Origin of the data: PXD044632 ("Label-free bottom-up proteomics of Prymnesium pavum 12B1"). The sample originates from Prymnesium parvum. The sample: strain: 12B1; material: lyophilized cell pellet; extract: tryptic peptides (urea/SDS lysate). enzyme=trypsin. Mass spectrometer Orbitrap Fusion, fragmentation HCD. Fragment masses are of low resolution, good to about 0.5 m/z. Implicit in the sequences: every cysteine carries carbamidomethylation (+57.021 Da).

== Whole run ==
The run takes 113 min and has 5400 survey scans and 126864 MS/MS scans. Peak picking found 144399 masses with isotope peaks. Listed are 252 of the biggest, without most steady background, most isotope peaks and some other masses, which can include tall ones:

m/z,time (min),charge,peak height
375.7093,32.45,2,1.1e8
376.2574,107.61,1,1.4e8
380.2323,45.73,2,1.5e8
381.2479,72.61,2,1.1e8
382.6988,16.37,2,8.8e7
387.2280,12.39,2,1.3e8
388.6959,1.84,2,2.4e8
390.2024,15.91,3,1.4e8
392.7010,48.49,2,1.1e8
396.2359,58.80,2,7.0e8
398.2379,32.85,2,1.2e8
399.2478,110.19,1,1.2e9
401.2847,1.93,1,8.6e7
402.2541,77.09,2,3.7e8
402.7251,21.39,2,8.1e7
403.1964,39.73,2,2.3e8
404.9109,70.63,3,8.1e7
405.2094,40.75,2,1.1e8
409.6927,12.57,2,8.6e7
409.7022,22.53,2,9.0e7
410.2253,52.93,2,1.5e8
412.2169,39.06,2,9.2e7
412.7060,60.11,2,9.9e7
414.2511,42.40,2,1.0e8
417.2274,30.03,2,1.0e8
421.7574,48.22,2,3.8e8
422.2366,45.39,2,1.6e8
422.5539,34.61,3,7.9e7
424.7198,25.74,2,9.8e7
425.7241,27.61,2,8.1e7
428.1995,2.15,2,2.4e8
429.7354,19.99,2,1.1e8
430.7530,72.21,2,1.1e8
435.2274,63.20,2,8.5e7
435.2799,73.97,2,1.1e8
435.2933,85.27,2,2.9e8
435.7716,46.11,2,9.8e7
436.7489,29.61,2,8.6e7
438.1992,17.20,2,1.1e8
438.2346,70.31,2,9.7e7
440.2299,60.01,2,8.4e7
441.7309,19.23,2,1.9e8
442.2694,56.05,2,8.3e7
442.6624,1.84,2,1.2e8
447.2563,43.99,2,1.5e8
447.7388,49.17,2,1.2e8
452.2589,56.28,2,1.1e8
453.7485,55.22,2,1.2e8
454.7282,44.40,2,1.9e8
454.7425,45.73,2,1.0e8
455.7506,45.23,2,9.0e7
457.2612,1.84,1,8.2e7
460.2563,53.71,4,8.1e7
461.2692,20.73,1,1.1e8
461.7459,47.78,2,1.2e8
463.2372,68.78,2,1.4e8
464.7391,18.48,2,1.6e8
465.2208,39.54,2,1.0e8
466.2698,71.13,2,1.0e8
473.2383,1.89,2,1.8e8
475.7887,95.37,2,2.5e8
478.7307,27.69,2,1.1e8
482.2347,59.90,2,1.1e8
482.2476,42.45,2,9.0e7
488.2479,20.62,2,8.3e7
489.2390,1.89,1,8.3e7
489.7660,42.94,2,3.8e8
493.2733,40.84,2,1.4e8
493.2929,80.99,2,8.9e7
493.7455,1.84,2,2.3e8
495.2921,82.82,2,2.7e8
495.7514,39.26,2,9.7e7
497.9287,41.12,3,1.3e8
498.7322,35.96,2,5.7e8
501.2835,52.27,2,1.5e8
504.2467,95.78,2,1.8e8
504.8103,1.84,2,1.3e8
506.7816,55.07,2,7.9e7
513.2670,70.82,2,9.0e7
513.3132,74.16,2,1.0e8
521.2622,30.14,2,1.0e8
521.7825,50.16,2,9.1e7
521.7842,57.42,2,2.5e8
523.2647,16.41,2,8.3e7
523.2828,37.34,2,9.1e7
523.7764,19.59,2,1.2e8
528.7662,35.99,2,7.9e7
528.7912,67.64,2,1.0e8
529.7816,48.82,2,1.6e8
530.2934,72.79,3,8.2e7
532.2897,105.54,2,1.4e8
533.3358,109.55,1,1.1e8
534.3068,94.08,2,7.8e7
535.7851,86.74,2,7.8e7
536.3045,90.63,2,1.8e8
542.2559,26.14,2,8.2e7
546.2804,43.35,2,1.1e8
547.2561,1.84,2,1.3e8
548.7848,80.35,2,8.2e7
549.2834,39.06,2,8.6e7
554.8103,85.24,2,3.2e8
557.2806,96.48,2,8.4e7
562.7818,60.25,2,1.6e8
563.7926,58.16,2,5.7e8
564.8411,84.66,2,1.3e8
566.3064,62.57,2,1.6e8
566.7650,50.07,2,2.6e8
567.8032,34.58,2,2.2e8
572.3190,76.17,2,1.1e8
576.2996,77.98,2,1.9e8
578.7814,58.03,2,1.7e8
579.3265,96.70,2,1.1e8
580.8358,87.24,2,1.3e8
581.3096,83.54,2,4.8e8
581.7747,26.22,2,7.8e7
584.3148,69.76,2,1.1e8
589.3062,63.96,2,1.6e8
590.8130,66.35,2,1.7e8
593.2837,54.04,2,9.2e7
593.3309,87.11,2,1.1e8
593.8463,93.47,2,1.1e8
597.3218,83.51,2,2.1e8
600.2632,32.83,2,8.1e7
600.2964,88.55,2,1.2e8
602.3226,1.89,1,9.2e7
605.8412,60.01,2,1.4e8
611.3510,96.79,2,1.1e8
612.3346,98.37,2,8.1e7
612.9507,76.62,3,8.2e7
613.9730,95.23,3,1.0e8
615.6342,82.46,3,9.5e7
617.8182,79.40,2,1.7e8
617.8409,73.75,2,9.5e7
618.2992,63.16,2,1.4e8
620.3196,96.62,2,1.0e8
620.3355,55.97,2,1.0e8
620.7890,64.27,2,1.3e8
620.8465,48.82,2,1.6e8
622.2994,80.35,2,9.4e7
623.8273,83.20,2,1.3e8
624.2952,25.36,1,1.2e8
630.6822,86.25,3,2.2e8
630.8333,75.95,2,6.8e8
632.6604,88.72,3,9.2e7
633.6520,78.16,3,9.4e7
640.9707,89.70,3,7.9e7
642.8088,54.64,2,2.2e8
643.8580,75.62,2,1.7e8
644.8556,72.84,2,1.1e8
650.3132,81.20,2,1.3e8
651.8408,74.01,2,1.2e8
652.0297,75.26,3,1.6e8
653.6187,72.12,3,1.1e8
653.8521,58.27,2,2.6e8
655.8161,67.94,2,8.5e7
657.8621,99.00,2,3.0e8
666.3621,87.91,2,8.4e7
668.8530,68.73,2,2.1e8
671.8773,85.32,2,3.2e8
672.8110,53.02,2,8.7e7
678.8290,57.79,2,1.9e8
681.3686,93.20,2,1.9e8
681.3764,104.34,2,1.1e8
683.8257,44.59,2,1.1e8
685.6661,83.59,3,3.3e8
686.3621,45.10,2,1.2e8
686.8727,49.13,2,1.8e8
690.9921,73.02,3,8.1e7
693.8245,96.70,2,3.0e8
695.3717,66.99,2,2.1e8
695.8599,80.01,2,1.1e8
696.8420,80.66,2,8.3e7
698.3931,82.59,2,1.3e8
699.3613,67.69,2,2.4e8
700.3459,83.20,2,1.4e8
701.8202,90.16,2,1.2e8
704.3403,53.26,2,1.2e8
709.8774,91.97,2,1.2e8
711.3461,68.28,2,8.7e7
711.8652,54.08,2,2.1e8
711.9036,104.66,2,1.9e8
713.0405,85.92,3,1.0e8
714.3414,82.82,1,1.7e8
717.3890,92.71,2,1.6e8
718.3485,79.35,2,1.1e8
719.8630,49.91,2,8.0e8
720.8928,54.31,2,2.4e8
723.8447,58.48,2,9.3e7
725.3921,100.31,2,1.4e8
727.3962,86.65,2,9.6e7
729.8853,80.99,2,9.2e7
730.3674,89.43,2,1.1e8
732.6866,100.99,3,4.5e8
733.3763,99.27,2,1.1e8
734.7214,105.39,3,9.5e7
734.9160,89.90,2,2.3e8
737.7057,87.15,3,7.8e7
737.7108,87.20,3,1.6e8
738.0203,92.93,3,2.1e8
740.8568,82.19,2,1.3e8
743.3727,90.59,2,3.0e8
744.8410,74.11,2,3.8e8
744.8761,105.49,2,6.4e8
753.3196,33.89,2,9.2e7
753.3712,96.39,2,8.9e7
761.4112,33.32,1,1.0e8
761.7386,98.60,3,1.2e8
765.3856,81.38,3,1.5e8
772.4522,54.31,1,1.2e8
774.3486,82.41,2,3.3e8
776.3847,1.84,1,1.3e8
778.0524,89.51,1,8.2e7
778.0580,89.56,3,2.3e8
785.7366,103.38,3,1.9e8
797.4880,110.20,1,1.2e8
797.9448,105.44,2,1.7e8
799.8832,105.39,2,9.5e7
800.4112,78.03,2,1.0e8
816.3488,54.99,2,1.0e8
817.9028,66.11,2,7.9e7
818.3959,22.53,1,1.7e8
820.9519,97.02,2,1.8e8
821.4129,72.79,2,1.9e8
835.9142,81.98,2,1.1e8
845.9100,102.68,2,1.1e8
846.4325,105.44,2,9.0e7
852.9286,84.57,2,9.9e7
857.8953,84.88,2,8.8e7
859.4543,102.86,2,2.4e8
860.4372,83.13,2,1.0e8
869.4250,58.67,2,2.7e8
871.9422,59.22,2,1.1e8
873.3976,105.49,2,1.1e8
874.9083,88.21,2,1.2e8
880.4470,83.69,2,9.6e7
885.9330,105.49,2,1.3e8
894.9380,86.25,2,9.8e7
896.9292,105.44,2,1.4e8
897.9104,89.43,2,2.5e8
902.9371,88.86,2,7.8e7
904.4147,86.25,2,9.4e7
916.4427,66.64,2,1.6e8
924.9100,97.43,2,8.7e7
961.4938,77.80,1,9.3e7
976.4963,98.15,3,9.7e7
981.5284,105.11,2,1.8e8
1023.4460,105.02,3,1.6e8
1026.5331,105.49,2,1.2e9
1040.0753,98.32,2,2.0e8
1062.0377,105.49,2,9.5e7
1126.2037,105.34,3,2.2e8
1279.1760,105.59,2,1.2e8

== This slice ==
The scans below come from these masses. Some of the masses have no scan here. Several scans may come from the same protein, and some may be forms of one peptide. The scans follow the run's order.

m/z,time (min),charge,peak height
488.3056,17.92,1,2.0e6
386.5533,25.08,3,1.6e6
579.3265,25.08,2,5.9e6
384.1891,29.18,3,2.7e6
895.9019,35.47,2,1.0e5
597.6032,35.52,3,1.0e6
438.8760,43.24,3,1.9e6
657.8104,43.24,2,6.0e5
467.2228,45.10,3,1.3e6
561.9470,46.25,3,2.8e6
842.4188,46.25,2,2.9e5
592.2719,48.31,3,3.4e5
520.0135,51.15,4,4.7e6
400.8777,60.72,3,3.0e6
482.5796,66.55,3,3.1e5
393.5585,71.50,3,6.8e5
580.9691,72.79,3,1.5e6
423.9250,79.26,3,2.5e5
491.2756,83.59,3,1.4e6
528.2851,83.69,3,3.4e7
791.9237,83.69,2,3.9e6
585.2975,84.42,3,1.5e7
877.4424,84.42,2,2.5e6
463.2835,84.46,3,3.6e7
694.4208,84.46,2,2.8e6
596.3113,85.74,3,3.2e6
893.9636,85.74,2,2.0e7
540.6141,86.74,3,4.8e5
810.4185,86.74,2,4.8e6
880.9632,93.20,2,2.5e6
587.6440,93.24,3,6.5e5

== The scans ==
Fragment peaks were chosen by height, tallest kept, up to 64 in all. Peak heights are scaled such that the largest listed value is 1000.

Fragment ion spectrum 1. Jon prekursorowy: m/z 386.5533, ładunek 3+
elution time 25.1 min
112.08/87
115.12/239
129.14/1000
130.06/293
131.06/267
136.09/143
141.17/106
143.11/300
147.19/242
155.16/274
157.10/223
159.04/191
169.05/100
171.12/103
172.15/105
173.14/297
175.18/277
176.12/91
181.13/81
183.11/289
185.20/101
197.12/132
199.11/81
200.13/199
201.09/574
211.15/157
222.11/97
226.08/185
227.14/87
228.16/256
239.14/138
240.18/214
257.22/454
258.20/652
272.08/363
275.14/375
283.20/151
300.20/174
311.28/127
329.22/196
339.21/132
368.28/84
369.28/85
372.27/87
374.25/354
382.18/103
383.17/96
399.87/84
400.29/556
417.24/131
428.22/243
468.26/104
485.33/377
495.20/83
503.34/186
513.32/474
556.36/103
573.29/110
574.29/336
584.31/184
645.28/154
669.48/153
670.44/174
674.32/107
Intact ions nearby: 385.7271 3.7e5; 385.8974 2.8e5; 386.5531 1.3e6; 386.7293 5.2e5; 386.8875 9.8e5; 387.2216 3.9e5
Labelled peaks: {"147.19": "y1 +K", "275.14": "y2 +Q", "374.25": "y3 +V", "503.34": "y4 +E", "574.29": "y5 +A", "645.28": "y6 +A", "200.13": "b2 +KA", "329.22": "b3 +E", "400.29": "b4 +A", "201.09": "b4++", "513.32": "b5 +L", "584.31": "b6 +A", "129.14": "y1-H2O", "258.20": "y2-NH3", "183.11": "b2-NH3", "382.18": "b4-H2O", "172.15": "a2", "257.22": "b5++ or y2-H2O"}
Proposed peptide: KAEALAAEVQK (confidence 0.99)

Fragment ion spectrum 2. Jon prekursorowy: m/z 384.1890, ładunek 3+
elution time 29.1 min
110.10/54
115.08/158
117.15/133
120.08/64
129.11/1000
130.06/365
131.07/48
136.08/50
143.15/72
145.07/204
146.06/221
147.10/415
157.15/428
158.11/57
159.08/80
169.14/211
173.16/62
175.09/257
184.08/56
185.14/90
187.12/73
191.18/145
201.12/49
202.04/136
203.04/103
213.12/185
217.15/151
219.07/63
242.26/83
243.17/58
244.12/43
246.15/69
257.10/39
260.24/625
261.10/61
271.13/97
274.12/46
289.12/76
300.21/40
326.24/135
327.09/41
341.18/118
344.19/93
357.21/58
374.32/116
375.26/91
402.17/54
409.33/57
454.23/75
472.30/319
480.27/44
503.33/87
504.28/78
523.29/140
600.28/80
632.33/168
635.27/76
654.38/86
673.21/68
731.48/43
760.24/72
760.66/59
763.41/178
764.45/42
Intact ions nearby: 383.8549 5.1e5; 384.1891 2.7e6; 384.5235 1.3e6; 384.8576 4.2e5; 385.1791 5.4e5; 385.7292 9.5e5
Labelled peaks: {"147.10": "y1 +K", "260.24": "y2 +L", "472.30": "y4 +PD", "600.28": "y5 +K", "731.48": "y6 +M", "219.07": "b2 +MS", "129.11": "y1-H2O", "242.26": "y2-H2O", "402.17": "b5-H2O", "191.18": "a2"}
Proposed peptide: MSGGSMKPDLK (confidence 0.99)

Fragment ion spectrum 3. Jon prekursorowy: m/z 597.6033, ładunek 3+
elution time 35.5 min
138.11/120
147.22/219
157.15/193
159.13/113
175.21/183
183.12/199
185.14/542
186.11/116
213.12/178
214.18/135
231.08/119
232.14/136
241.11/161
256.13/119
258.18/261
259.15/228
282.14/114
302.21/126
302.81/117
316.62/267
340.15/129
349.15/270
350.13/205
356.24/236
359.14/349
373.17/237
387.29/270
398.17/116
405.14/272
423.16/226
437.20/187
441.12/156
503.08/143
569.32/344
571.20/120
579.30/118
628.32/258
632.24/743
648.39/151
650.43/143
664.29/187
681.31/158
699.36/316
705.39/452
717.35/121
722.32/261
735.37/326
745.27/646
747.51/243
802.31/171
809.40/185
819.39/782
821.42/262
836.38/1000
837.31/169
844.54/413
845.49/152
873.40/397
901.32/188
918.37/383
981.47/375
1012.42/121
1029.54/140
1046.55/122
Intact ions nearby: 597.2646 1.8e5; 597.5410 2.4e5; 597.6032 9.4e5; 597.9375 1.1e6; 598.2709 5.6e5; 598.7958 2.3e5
Labelled peaks: {"147.22": "y1 +K", "405.14": "y3 +EE", "648.39": "y6 +GSV", "705.39": "y7 +G", "819.39": "y8 +N", "918.37": "y9 +V", "1046.55": "y10 +Q", "356.24": "b3 +AHM(ox)", "632.24": "b5 +M(ox)E", "316.62": "b5++", "745.27": "b6 +I", "373.17": "b6++", "873.40": "b7 +Q", "437.20": "b7++", "258.18": "y2-H2O", "1029.54": "y10-NH3", "717.35": "a6"}
Proposed peptide: AHM(ox)M(ox)EIQVNGGSVEEK (confidence 0.99)

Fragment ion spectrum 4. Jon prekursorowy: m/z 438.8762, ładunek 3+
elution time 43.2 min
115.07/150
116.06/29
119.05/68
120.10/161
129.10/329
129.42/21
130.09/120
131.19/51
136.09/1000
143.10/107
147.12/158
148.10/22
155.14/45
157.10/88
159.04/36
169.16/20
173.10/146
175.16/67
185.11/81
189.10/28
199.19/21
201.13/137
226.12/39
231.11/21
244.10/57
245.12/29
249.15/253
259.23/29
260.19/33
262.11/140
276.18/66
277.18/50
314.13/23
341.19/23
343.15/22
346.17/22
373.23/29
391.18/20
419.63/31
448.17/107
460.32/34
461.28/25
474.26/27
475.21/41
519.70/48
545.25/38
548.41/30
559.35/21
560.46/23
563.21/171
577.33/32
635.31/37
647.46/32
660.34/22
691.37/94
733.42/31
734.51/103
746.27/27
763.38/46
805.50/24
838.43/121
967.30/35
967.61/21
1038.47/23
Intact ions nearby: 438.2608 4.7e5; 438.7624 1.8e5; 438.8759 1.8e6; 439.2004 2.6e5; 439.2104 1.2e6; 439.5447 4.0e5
Labelled peaks: {"147.12": "y1 +K", "262.11": "y2 +D", "391.18": "y3 +E", "448.17": "y4 +G", "563.21": "y5 +D", "691.37": "y6 +K", "346.17": "y6++", "838.43": "y7 +F", "419.63": "y7++", "1038.47": "y9 +AE", "519.70": "y9++", "129.10": "y1-H2O", "244.10": "y2-H2O", "373.23": "y3-H2O", "545.25": "y5-H2O", "259.23": "b2-H2O", "249.15": "a2", "120.10": "imm. F", "136.09": "imm. Y"}
Proposed peptide: YLAEFKDGEDK (confidence 0.99)

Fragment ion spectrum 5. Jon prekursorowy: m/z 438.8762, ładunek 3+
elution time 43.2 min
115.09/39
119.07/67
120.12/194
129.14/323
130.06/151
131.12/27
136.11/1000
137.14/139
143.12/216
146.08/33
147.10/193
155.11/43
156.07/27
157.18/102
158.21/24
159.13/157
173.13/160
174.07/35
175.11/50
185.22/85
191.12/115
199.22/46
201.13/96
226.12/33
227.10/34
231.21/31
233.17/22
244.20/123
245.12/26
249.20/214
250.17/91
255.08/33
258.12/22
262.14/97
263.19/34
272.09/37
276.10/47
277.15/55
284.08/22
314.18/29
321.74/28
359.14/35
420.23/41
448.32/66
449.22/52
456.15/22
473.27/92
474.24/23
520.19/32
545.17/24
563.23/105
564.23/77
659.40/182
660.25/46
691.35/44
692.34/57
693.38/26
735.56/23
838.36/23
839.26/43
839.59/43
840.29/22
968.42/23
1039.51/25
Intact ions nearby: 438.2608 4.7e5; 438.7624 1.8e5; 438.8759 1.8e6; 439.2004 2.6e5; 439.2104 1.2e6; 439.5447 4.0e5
The same precursor as scan 4 and at about the same time. Recurring here: scan 4's y1, y2, y4, y5, y6 and y7.
Labelled peaks: {"147.10": "y1 +K", "262.14": "y2 +D", "448.32": "y4 +GE", "563.23": "y5 +D", "691.35": "y6 +K", "838.36": "y7 +F", "277.15": "b2 +YL", "129.14": "y1-H2O", "244.20": "y2-H2O", "545.17": "y5-H2O", "249.20": "a2", "120.12": "imm. F", "136.11": "imm. Y"}
Proposed peptide: YLAEFKDGEDK (confidence 0.99)

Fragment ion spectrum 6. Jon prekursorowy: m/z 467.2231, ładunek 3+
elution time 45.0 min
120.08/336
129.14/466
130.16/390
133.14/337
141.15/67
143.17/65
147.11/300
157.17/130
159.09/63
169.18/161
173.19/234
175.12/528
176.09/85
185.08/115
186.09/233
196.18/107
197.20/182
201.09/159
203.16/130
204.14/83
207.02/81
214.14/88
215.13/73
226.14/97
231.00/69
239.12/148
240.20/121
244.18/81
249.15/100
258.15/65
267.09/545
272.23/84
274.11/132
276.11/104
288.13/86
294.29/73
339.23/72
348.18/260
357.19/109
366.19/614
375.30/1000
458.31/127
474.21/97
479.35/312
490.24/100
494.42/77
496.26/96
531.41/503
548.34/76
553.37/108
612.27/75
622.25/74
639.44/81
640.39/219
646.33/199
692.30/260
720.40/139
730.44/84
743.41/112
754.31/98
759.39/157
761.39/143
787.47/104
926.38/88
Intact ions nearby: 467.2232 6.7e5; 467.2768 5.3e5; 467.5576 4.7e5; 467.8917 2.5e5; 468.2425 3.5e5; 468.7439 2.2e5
Labelled peaks: {"175.12": "y1 +R", "274.11": "y2 +V", "375.30": "y3 +T", "474.21": "y4 +V", "531.41": "y5 +G", "646.33": "y6 +D", "761.39": "y7 +D", "267.09": "b2 +HE", "366.19": "b3 +V", "479.35": "b4 +L", "639.44": "b5 +C", "754.31": "b6 +D", "926.38": "b8 +DG", "157.17": "y1-H2O", "357.19": "y3-H2O", "743.41": "y7-H2O", "249.15": "b2-H2O", "348.18": "b3-H2O", "239.12": "a2"}
Proposed peptide: HEVLCDDGVTVR (confidence 0.99)

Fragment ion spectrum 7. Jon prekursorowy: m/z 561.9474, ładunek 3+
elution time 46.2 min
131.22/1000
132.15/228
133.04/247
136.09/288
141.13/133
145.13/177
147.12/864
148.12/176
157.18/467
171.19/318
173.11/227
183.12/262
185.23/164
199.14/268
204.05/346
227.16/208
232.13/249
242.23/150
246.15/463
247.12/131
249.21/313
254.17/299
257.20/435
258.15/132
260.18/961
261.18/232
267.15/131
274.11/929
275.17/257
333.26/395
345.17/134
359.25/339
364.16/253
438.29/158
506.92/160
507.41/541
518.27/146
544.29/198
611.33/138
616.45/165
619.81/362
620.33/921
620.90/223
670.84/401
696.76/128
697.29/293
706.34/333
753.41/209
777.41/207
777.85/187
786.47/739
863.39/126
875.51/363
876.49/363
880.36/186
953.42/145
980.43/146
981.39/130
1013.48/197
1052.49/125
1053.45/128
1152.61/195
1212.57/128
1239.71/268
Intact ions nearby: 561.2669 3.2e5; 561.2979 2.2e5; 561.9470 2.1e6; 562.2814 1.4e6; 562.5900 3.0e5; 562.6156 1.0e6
Labelled peaks: {"147.12": "y1 +K", "260.18": "y2 +L", "359.25": "y3 +V", "616.45": "y6 +SAV", "875.51": "y9 +GSD", "438.29": "y9++", "506.92": "y10++ +H", "619.81": "y12++ +PE", "670.84": "y13++ +T", "706.34": "y14++ +A", "274.11": "b2 +LC", "345.17": "b3 +A", "953.42": "b9", "242.23": "y2-H2O", "246.15": "a2"}
Proposed peptide: LCATPEHGSDSAVVLK (confidence 0.99)

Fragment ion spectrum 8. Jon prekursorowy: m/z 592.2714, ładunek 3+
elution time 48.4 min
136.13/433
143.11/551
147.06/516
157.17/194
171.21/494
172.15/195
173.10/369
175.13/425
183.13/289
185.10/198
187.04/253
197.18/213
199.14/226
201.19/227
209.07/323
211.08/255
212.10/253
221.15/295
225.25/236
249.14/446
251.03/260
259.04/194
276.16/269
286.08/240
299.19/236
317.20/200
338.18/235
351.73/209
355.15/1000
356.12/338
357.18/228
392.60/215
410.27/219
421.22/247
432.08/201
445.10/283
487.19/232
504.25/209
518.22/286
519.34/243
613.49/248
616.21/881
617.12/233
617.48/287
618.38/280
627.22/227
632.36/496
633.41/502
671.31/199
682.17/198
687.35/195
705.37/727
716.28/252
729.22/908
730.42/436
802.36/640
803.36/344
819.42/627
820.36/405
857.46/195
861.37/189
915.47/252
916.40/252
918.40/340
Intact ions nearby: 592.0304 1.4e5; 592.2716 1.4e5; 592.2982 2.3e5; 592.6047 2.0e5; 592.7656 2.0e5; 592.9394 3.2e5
Against scan 3, the neutral mass is about 16.00 Da lighter. The peaks in common include that scan's y1, y7, y8 and y9. Shifted by that mass: that scan's b5 to 616.21, b6 to 729.22, b7 to 857.46.
Labelled peaks: {"147.06": "y1 +K", "276.16": "y2 +E", "504.25": "y4 +VE", "705.37": "y7 +GGS", "819.42": "y8 +N", "410.27": "y8++", "918.40": "y9 +V", "209.07": "b2 +AH", "487.19": "b4 +M(ox)M", "616.21": "b5 +E", "729.22": "b6 +I", "857.46": "b7 +Q", "687.35": "y7-H2O", "627.22": "b12-H2O++", "617.12": "b5 isotope", "730.42": "b6 isotope", "820.36": "y8 isotope"}
Proposed peptide: AHM(ox)MEIQVNGGSVEEK (confidence 0.90) or AHMM(ox)EIQVNGGSVEEK (confidence 0.10)
The doubt is over which residue is modified.

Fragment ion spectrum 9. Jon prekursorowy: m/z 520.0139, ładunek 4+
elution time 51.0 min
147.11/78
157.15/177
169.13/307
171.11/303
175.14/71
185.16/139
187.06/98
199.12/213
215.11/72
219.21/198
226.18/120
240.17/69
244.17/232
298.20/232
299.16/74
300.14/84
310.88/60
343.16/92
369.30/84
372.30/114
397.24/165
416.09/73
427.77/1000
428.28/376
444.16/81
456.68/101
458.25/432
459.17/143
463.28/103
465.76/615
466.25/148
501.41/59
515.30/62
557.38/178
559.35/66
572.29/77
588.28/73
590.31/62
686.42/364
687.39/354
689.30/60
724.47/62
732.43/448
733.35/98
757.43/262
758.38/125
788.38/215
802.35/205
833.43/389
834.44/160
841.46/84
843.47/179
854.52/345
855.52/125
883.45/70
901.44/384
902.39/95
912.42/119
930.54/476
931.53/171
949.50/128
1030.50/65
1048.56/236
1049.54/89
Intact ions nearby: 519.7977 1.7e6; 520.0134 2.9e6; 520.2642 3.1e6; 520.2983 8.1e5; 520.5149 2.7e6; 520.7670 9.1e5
Labelled peaks: {"147.11": "y1 +K", "244.17": "y2 +P", "372.30": "y3 +K", "501.41": "y4 +E", "588.28": "y5 +S", "732.43": "y7 +GS", "833.43": "y8 +T", "930.54": "y9 +P", "465.76": "y9++", "515.30": "y10++ +V", "215.11": "b2 +VD", "458.25": "b4 +DK", "559.35": "b5 +T", "788.38": "b8 +DGG", "901.44": "b9 +L", "1048.56": "b10 +F", "226.18": "y2-H2O", "912.42": "y9-H2O", "883.45": "b9-H2O", "1030.50": "b10-H2O", "187.06": "a2 or y3++", "459.17": "b4 isotope", "733.35": "y7 isotope", "834.44": "y8 isotope", "902.39": "b9 isotope", "931.53": "y9 isotope", "1049.54": "b10 isotope"}
Proposed peptide: VDDKTDGGLFVPTGSSEKPK (confidence 0.99)

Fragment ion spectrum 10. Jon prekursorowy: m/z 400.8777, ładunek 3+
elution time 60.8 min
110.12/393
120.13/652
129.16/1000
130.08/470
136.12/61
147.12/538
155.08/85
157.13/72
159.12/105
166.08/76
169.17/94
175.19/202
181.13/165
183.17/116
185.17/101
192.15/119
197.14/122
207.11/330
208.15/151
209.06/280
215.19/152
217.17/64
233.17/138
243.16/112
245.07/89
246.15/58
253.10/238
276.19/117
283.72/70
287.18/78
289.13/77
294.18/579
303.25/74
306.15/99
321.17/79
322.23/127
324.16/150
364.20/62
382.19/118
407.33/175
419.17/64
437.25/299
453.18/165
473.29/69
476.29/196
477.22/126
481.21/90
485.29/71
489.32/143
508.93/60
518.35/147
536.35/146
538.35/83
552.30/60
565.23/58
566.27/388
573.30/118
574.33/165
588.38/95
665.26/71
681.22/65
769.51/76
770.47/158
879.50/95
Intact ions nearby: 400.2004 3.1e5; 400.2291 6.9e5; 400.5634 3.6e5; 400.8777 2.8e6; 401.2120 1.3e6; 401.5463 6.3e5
Labelled peaks: {"147.12": "y1 +K", "294.18": "y2 +F", "407.33": "y3 +L", "536.35": "y4 +E", "879.50": "y7 +DEV", "508.93": "y8++ +H", "185.17": "b2 +LA", "322.23": "b3 +H", "437.25": "b4 +D", "566.27": "b5 +E", "283.72": "b5++", "665.26": "b6 +V", "129.16": "y1-H2O", "276.19": "y2-H2O", "518.35": "y4-H2O", "419.17": "b4-H2O", "324.16": "b6-H2O++", "157.13": "a2", "110.12": "imm. H", "120.13": "imm. F"}
Proposed peptide: LAHDEVELFK (confidence 0.99)

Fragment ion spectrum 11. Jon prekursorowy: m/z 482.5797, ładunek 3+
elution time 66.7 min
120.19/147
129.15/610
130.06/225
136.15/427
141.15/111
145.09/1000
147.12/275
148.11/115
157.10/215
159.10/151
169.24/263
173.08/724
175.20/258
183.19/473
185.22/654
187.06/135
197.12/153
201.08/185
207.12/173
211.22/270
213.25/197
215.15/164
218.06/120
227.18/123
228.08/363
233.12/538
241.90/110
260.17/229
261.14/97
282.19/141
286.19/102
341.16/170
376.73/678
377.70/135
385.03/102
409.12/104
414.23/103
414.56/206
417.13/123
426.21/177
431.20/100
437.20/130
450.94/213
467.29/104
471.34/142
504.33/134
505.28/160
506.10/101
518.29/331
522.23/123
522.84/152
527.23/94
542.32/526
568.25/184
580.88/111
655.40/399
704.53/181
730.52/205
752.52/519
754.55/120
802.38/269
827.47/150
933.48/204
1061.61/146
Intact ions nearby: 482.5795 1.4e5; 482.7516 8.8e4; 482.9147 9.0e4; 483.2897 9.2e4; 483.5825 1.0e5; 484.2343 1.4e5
Labelled peaks: {"175.20": "y1 +R", "431.20": "y4 +AGQ", "518.29": "y5 +S", "655.40": "y6 +H", "802.38": "y7 +F", "933.48": "y8 +M", "467.29": "y8++", "1061.61": "y9 +Q", "580.88": "y10++ +V", "173.08": "b2 +TA", "286.19": "b3 +L", "157.10": "y1-H2O", "414.23": "y4-NH3", "145.09": "a2", "120.19": "imm. F"}
Proposed peptide: TALVQMFHSAGQR (confidence 0.99)

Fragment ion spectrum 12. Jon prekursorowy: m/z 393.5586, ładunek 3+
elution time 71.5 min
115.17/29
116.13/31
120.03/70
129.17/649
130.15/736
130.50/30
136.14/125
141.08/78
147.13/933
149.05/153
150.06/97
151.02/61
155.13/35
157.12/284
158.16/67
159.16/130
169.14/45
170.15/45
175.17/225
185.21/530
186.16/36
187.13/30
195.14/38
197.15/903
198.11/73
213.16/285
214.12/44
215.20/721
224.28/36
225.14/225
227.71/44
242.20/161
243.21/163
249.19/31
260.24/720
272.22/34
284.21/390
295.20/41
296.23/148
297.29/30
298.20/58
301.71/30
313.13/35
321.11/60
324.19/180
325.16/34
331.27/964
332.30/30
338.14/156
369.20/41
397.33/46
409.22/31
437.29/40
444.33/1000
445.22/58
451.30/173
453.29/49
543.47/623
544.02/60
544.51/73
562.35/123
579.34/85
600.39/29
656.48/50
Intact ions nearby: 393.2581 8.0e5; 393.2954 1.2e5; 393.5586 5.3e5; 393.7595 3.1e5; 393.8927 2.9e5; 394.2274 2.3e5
Labelled peaks: -
Proposed peptide: unknown

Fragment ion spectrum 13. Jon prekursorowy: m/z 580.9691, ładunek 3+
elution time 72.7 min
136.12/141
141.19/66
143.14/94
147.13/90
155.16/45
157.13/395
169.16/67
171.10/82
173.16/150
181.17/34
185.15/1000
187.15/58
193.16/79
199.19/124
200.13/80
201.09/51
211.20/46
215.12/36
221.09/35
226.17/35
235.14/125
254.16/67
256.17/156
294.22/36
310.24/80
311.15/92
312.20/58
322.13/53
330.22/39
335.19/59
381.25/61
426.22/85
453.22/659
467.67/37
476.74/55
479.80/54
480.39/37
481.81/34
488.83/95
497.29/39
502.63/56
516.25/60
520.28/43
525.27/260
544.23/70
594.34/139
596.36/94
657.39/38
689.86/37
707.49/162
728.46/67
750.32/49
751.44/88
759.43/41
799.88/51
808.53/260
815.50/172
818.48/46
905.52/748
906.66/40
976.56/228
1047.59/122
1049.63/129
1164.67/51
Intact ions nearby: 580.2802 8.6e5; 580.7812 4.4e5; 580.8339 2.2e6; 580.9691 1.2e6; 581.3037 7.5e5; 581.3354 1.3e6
Labelled peaks: {"544.23": "y6", "657.39": "y7 +I", "728.46": "y8 +A", "815.50": "y9 +S", "476.74": "y10++ +H", "1049.63": "y11 +P", "525.27": "y11++", "1164.67": "y12 +D", "689.86": "y14++ +TL", "799.88": "y16++ +GY", "143.14": "b2 +AA", "157.13": "y1-H2O", "136.12": "imm. Y"}
Proposed peptide: AAGYTLDPHSAIGVAAAR (confidence 0.90)

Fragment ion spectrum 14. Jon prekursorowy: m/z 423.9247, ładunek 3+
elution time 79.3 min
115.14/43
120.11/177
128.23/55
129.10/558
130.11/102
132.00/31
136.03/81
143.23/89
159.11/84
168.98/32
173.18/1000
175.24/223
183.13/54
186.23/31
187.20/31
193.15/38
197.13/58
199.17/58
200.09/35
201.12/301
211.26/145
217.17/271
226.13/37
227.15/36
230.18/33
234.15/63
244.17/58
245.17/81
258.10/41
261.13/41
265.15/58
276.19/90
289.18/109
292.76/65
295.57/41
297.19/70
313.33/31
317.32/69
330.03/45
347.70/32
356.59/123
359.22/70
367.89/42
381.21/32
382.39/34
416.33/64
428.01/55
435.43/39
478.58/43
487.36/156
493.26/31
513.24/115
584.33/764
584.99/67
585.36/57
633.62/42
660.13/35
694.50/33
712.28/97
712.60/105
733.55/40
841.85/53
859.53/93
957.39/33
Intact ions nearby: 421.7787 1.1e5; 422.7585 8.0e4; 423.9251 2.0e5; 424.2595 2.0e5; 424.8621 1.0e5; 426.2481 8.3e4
Labelled peaks: -
Proposed peptide: not identified

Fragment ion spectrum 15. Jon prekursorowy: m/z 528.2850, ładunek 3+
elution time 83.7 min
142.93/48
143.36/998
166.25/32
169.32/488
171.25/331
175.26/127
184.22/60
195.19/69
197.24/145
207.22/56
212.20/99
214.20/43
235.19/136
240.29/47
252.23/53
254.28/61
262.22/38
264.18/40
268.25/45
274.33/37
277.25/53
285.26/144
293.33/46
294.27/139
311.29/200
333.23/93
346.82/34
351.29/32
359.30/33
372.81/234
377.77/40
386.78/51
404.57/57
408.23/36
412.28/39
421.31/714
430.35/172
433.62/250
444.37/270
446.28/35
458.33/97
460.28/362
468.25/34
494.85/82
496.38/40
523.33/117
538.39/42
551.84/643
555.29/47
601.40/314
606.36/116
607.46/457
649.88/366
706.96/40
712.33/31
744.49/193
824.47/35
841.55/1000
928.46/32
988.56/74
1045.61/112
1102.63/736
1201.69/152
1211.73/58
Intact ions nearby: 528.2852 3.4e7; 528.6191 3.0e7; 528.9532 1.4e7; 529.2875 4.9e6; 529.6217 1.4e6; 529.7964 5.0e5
Labelled peaks: {"175.26": "y1 +R", "274.33": "y2 +V", "444.37": "y4 +GL", "607.46": "y5 +Y", "744.49": "y6 +H", "372.81": "y6++", "841.55": "y7 +P", "421.31": "y7++", "988.56": "y8 +F", "494.85": "y8++", "1045.61": "y9 +G", "523.33": "y9++", "1102.63": "y10 +G", "551.84": "y10++", "1201.69": "y11 +V", "601.40": "y11++", "649.88": "y12++ +P", "433.62": "y12+++", "706.96": "y13++ +N", "171.25": "b2 +GI", "285.26": "b3 +N", "538.39": "b6 +PVG", "824.47": "y7-NH3", "268.25": "b3-NH3", "143.36": "b3++ or a2"}
Proposed peptide: GINPVGGFPHYGLVR (confidence 0.99)

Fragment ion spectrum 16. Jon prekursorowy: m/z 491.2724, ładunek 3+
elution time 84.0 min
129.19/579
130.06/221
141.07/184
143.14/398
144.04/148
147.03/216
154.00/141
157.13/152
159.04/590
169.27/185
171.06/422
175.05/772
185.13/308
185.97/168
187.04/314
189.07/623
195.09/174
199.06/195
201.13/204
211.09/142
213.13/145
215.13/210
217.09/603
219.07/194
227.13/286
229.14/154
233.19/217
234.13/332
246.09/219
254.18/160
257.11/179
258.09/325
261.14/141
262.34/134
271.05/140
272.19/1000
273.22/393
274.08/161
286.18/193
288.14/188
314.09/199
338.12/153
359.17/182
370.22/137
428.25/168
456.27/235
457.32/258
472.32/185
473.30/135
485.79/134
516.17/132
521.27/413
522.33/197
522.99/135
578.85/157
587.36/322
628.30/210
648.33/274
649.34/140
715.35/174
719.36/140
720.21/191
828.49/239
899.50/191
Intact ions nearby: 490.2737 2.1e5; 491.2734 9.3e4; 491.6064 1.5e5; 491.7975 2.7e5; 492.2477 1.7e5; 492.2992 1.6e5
Labelled peaks: {"175.05": "y1 +R", "246.09": "y2 +A", "359.17": "y3 +I", "472.32": "y4 +I", "587.36": "y5 +D", "715.35": "y6 +K", "828.49": "y7 +L", "899.50": "y8 +A", "485.79": "y9++ +A", "521.27": "y10++ +A", "578.85": "y11++ +D", "628.30": "y12++ +V", "217.09": "b2 +SE", "157.13": "y1-H2O", "229.14": "y2-NH3", "199.06": "b2-H2O", "189.07": "a2", "288.14": "a3"}
Proposed peptide: SEVDAAALKDIIAR (confidence 0.99)

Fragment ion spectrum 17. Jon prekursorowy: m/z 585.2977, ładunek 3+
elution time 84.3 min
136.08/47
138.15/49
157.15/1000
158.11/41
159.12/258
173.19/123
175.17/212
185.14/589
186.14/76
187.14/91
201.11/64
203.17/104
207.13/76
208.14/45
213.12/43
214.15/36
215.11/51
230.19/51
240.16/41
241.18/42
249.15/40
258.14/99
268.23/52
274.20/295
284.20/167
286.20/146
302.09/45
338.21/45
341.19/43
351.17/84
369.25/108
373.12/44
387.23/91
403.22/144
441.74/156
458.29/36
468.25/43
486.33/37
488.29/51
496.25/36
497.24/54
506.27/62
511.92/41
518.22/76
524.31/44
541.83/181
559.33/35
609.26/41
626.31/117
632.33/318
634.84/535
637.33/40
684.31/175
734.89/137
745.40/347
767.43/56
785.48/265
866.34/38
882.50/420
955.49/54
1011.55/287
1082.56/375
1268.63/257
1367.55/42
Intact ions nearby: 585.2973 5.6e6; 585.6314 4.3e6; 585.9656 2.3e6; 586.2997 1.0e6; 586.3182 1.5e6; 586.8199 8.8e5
Labelled peaks: {"175.17": "y1 +R", "274.20": "y2 +V", "403.22": "y3 +E", "518.22": "y4 +D", "632.33": "y5 +N", "745.40": "y6 +L", "373.12": "y6++", "882.50": "y7 +H", "441.74": "y7++", "1011.55": "y8 +E", "506.27": "y8++", "1082.56": "y9 +A", "541.83": "y9++", "1268.63": "y10 +W", "634.84": "y10++", "1367.55": "y11 +V", "684.31": "y11++", "734.89": "y12++ +T", "785.48": "y13++ +T", "185.14": "b2 +AL", "286.20": "b3 +T", "387.23": "b4 +T", "486.33": "b5 +V", "268.23": "b3-H2O", "369.25": "b4-H2O", "468.25": "b5-H2O", "496.25": "b9-H2O++", "258.14": "a3", "458.29": "a5", "157.15": "a2 or y1-H2O", "159.12": "imm. W"}
Proposed peptide: ALTTVWAEHLNDEVR (confidence 0.99)

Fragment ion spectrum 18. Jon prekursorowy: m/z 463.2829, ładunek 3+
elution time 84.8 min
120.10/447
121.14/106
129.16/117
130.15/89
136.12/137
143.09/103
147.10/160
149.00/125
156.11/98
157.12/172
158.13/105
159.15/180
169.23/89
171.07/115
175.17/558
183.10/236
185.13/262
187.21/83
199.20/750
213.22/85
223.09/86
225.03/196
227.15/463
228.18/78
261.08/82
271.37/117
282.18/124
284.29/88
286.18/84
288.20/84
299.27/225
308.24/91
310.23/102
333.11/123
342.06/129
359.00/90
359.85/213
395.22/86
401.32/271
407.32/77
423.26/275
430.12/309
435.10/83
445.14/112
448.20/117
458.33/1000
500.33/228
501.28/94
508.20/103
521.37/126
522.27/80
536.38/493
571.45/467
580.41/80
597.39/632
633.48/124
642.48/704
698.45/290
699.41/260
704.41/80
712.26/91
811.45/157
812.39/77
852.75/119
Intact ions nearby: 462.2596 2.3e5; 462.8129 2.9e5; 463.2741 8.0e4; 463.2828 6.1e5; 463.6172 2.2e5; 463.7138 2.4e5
Labelled peaks: {"175.17": "y1 +R", "288.20": "y2 +I", "401.32": "y3 +I", "458.33": "y4 +G", "571.45": "y5 +L", "642.48": "y6 +A", "199.20": "b2 +TP", "286.18": "b3 +S", "423.26": "b4 +H", "536.38": "b5 +I", "633.48": "b6 +P", "157.12": "y1-H2O", "308.24": "b6-H2O++", "395.22": "a4"}
Proposed peptide: TPSHIPIALGIIR (confidence 0.99)

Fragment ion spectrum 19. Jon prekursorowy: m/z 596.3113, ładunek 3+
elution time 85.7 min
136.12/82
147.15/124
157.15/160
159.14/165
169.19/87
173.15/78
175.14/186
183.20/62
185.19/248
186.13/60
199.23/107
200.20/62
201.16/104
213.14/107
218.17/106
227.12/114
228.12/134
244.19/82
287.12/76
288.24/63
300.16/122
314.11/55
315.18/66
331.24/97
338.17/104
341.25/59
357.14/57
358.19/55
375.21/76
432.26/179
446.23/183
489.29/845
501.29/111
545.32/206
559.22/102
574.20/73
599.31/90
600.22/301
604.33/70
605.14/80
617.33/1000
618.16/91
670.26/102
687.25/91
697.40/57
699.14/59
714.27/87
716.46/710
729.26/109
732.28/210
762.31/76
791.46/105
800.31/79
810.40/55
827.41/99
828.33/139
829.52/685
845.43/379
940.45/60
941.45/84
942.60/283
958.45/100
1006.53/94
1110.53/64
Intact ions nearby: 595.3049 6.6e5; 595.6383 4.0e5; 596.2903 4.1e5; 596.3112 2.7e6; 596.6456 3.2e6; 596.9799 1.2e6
Labelled peaks: {"175.14": "y1 +R", "375.21": "y3 +SL", "432.26": "y4 +G", "489.29": "y5 +G", "617.33": "y6 +Q", "716.46": "y7 +V", "829.52": "y8 +L", "942.60": "y9 +L", "159.14": "b2 +SA", "287.12": "b3 +Q", "732.28": "b7", "845.43": "b8 +I", "958.45": "b9 +L", "157.15": "y1-H2O", "599.31": "y6-H2O", "600.22": "b6-H2O", "714.27": "b7-H2O", "827.41": "b8-H2O", "828.33": "b8-NH3", "940.45": "b9-H2O", "941.45": "b9-NH3", "618.16": "y6 isotope"}
Proposed peptide: SAQDTDNILLVQGGSLR (confidence 0.99)

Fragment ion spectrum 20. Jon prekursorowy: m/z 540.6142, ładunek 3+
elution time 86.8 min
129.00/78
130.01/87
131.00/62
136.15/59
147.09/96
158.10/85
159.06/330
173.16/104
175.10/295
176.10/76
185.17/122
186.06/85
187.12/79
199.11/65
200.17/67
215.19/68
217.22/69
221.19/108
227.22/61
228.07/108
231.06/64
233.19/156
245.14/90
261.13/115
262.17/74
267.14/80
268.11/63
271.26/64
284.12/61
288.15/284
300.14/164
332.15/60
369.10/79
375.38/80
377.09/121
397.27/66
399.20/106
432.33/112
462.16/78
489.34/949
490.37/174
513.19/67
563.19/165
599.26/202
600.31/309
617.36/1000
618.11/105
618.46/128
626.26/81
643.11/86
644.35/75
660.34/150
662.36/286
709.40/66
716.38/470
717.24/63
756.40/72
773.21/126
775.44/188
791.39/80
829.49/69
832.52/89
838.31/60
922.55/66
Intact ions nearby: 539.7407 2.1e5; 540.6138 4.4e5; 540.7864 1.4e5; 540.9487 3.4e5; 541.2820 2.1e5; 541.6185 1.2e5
Labelled peaks: {"175.10": "y1 +R", "288.15": "y2 +L", "432.33": "y4 +GS", "489.34": "y5 +G", "617.36": "y6 +Q", "716.38": "y7 +V", "829.49": "y8 +L", "377.09": "b3 +FND", "791.39": "b7", "158.10": "y1-NH3", "271.26": "y2-NH3", "599.26": "y6-H2O", "600.31": "y6-NH3", "660.34": "b6-H2O", "245.14": "y5++ or b2-NH3", "490.37": "y5 isotope", "717.24": "y7 isotope"}
Proposed peptide: FNDEATILVQGGSLR (confidence 0.99)

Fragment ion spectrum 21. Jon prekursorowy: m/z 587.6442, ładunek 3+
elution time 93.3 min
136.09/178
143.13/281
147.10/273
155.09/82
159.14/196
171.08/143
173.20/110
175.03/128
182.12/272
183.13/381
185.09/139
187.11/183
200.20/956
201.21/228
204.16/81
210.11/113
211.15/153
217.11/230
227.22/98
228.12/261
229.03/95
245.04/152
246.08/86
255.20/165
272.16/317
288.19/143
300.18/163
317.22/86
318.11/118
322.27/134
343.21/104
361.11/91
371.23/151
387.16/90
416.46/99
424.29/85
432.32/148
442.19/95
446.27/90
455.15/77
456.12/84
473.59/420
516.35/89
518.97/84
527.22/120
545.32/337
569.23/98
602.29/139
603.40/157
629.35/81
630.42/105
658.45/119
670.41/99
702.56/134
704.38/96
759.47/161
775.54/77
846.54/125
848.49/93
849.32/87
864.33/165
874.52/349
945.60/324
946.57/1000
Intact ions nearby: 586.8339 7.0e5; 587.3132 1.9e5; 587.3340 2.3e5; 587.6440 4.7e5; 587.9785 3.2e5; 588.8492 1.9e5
Labelled peaks: {"147.10": "y1 +K", "361.11": "y3 +TI", "432.32": "y4 +A", "545.32": "y5 +L", "658.45": "y6 +L", "759.47": "y7 +T", "846.54": "y8 +S", "171.08": "b2 +AV", "442.19": "b5 +PSS", "343.21": "y3-H2O", "143.13": "a2"}
Proposed peptide: AVPSSDSAEASTLLATIK (confidence 0.99)

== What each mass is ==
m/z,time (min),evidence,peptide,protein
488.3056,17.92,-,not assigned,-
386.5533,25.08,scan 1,KAEALAAEVQK,Methyl-accepting transducer domain-containing protein (A0AB34IMR1)
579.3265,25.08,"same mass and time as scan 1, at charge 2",KAEALAAEVQK,Methyl-accepting transducer domain-containing protein (A0AB34IMR1)
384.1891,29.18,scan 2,MSGGSMKPDLK,Thioredoxin domain-containing protein (A0AB34IC41)
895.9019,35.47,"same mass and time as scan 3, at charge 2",AHM(ox)M(ox)EIQVNGGSVEEK,60S ribosomal protein L3 (A0AB34JLI9)
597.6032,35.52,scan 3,AHM(ox)M(ox)EIQVNGGSVEEK,60S ribosomal protein L3 (A0AB34JLI9)
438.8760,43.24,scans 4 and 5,YLAEFKDGEDK,14-3-3 domain-containing protein (A0AB34JYH1)
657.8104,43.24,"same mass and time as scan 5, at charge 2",YLAEFKDGEDK,14-3-3 domain-containing protein (A0AB34JYH1)
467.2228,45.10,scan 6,HEVLCDDGVTVR,ABC transporter domain-containing protein (A0AB34K0K0)
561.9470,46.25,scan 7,LCATPEHGSDSAVVLK,Uncharacterized protein (A0AB34JZL4)
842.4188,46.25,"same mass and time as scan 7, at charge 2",LCATPEHGSDSAVVLK,Uncharacterized protein (A0AB34JZL4)
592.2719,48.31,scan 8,AHM(ox)MEIQVNGGSVEEK (site uncertain),60S ribosomal protein L3 (A0AB34JLI9)
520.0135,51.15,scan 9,VDDKTDGGLFVPTGSSEKPK,"20 kDa chaperonin, chloroplastic (A0AB34IG45)"
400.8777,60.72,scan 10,LAHDEVELFK,ABC transporter domain-containing protein (A0AB34K0K0)
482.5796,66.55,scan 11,TALVQMFHSAGQR,Intraflagellar transport protein 27 homolog (A0AB34K046)
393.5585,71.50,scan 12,not assigned,-
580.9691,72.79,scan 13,AAGYTLDPHSAIGVAAAR,threonine synthase (A0AB34JC00)
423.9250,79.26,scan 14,not assigned,-
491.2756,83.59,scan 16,SEVDAAALKDIIAR,threonine synthase (A0AB34JC00)
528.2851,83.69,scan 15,GINPVGGFPHYGLVR,60S ribosomal protein L3 (A0AB34JLI9)
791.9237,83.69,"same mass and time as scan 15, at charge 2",GINPVGGFPHYGLVR,60S ribosomal protein L3 (A0AB34JLI9)
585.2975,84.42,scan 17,ALTTVWAEHLNDEVR,60S ribosomal protein L3 (A0AB34JLI9)
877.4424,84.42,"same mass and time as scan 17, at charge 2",ALTTVWAEHLNDEVR,60S ribosomal protein L3 (A0AB34JLI9)
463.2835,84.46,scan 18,TPSHIPIALGIIR,Phospholipid scramblase (A0AB34JD23)
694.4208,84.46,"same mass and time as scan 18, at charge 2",TPSHIPIALGIIR,Phospholipid scramblase (A0AB34JD23)
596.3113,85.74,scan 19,SAQDTDNILLVQGGSLR,Uncharacterized protein (A0AB34J7X5)
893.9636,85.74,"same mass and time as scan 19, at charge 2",SAQDTDNILLVQGGSLR,Uncharacterized protein (A0AB34J7X5)
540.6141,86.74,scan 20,FNDEATILVQGGSLR,a variant or close relative of Uncharacterized protein (A0AB34J7X5)
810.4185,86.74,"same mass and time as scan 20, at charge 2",FNDEATILVQGGSLR,a variant or close relative of Uncharacterized protein (A0AB34J7X5)
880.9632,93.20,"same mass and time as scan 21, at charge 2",AVPSSDSAEASTLLATIK,peptidylprolyl isomerase (A0AB34JJ14)
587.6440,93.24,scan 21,AVPSSDSAEASTLLATIK,peptidylprolyl isomerase (A0AB34JJ14)

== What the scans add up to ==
- Scans 3, 8, 15 and 17: 3 peptides of 60S ribosomal protein L3 (AB1Y20_021174, A0AB34JLI9). These scans cover residues 101-115, 176-191 and 304-318 of its 389 residues.
- Scans 6 and 10: 2 peptides of ABC transporter domain-containing protein (AB1Y20_015341, A0AB34K0K0). These scans cover residues 552-561 and 646-657 of its 1194 residues.
- Scans 13 and 16: 2 peptides of threonine synthase (AB1Y20_002881, A0AB34JC00). These scans cover residues 117-130 and 440-457 of its 533 residues.
- Scans 19 and 20: 2 peptides of Uncharacterized protein (AB1Y20_003877, A0AB34J7X5) or of its close relatives.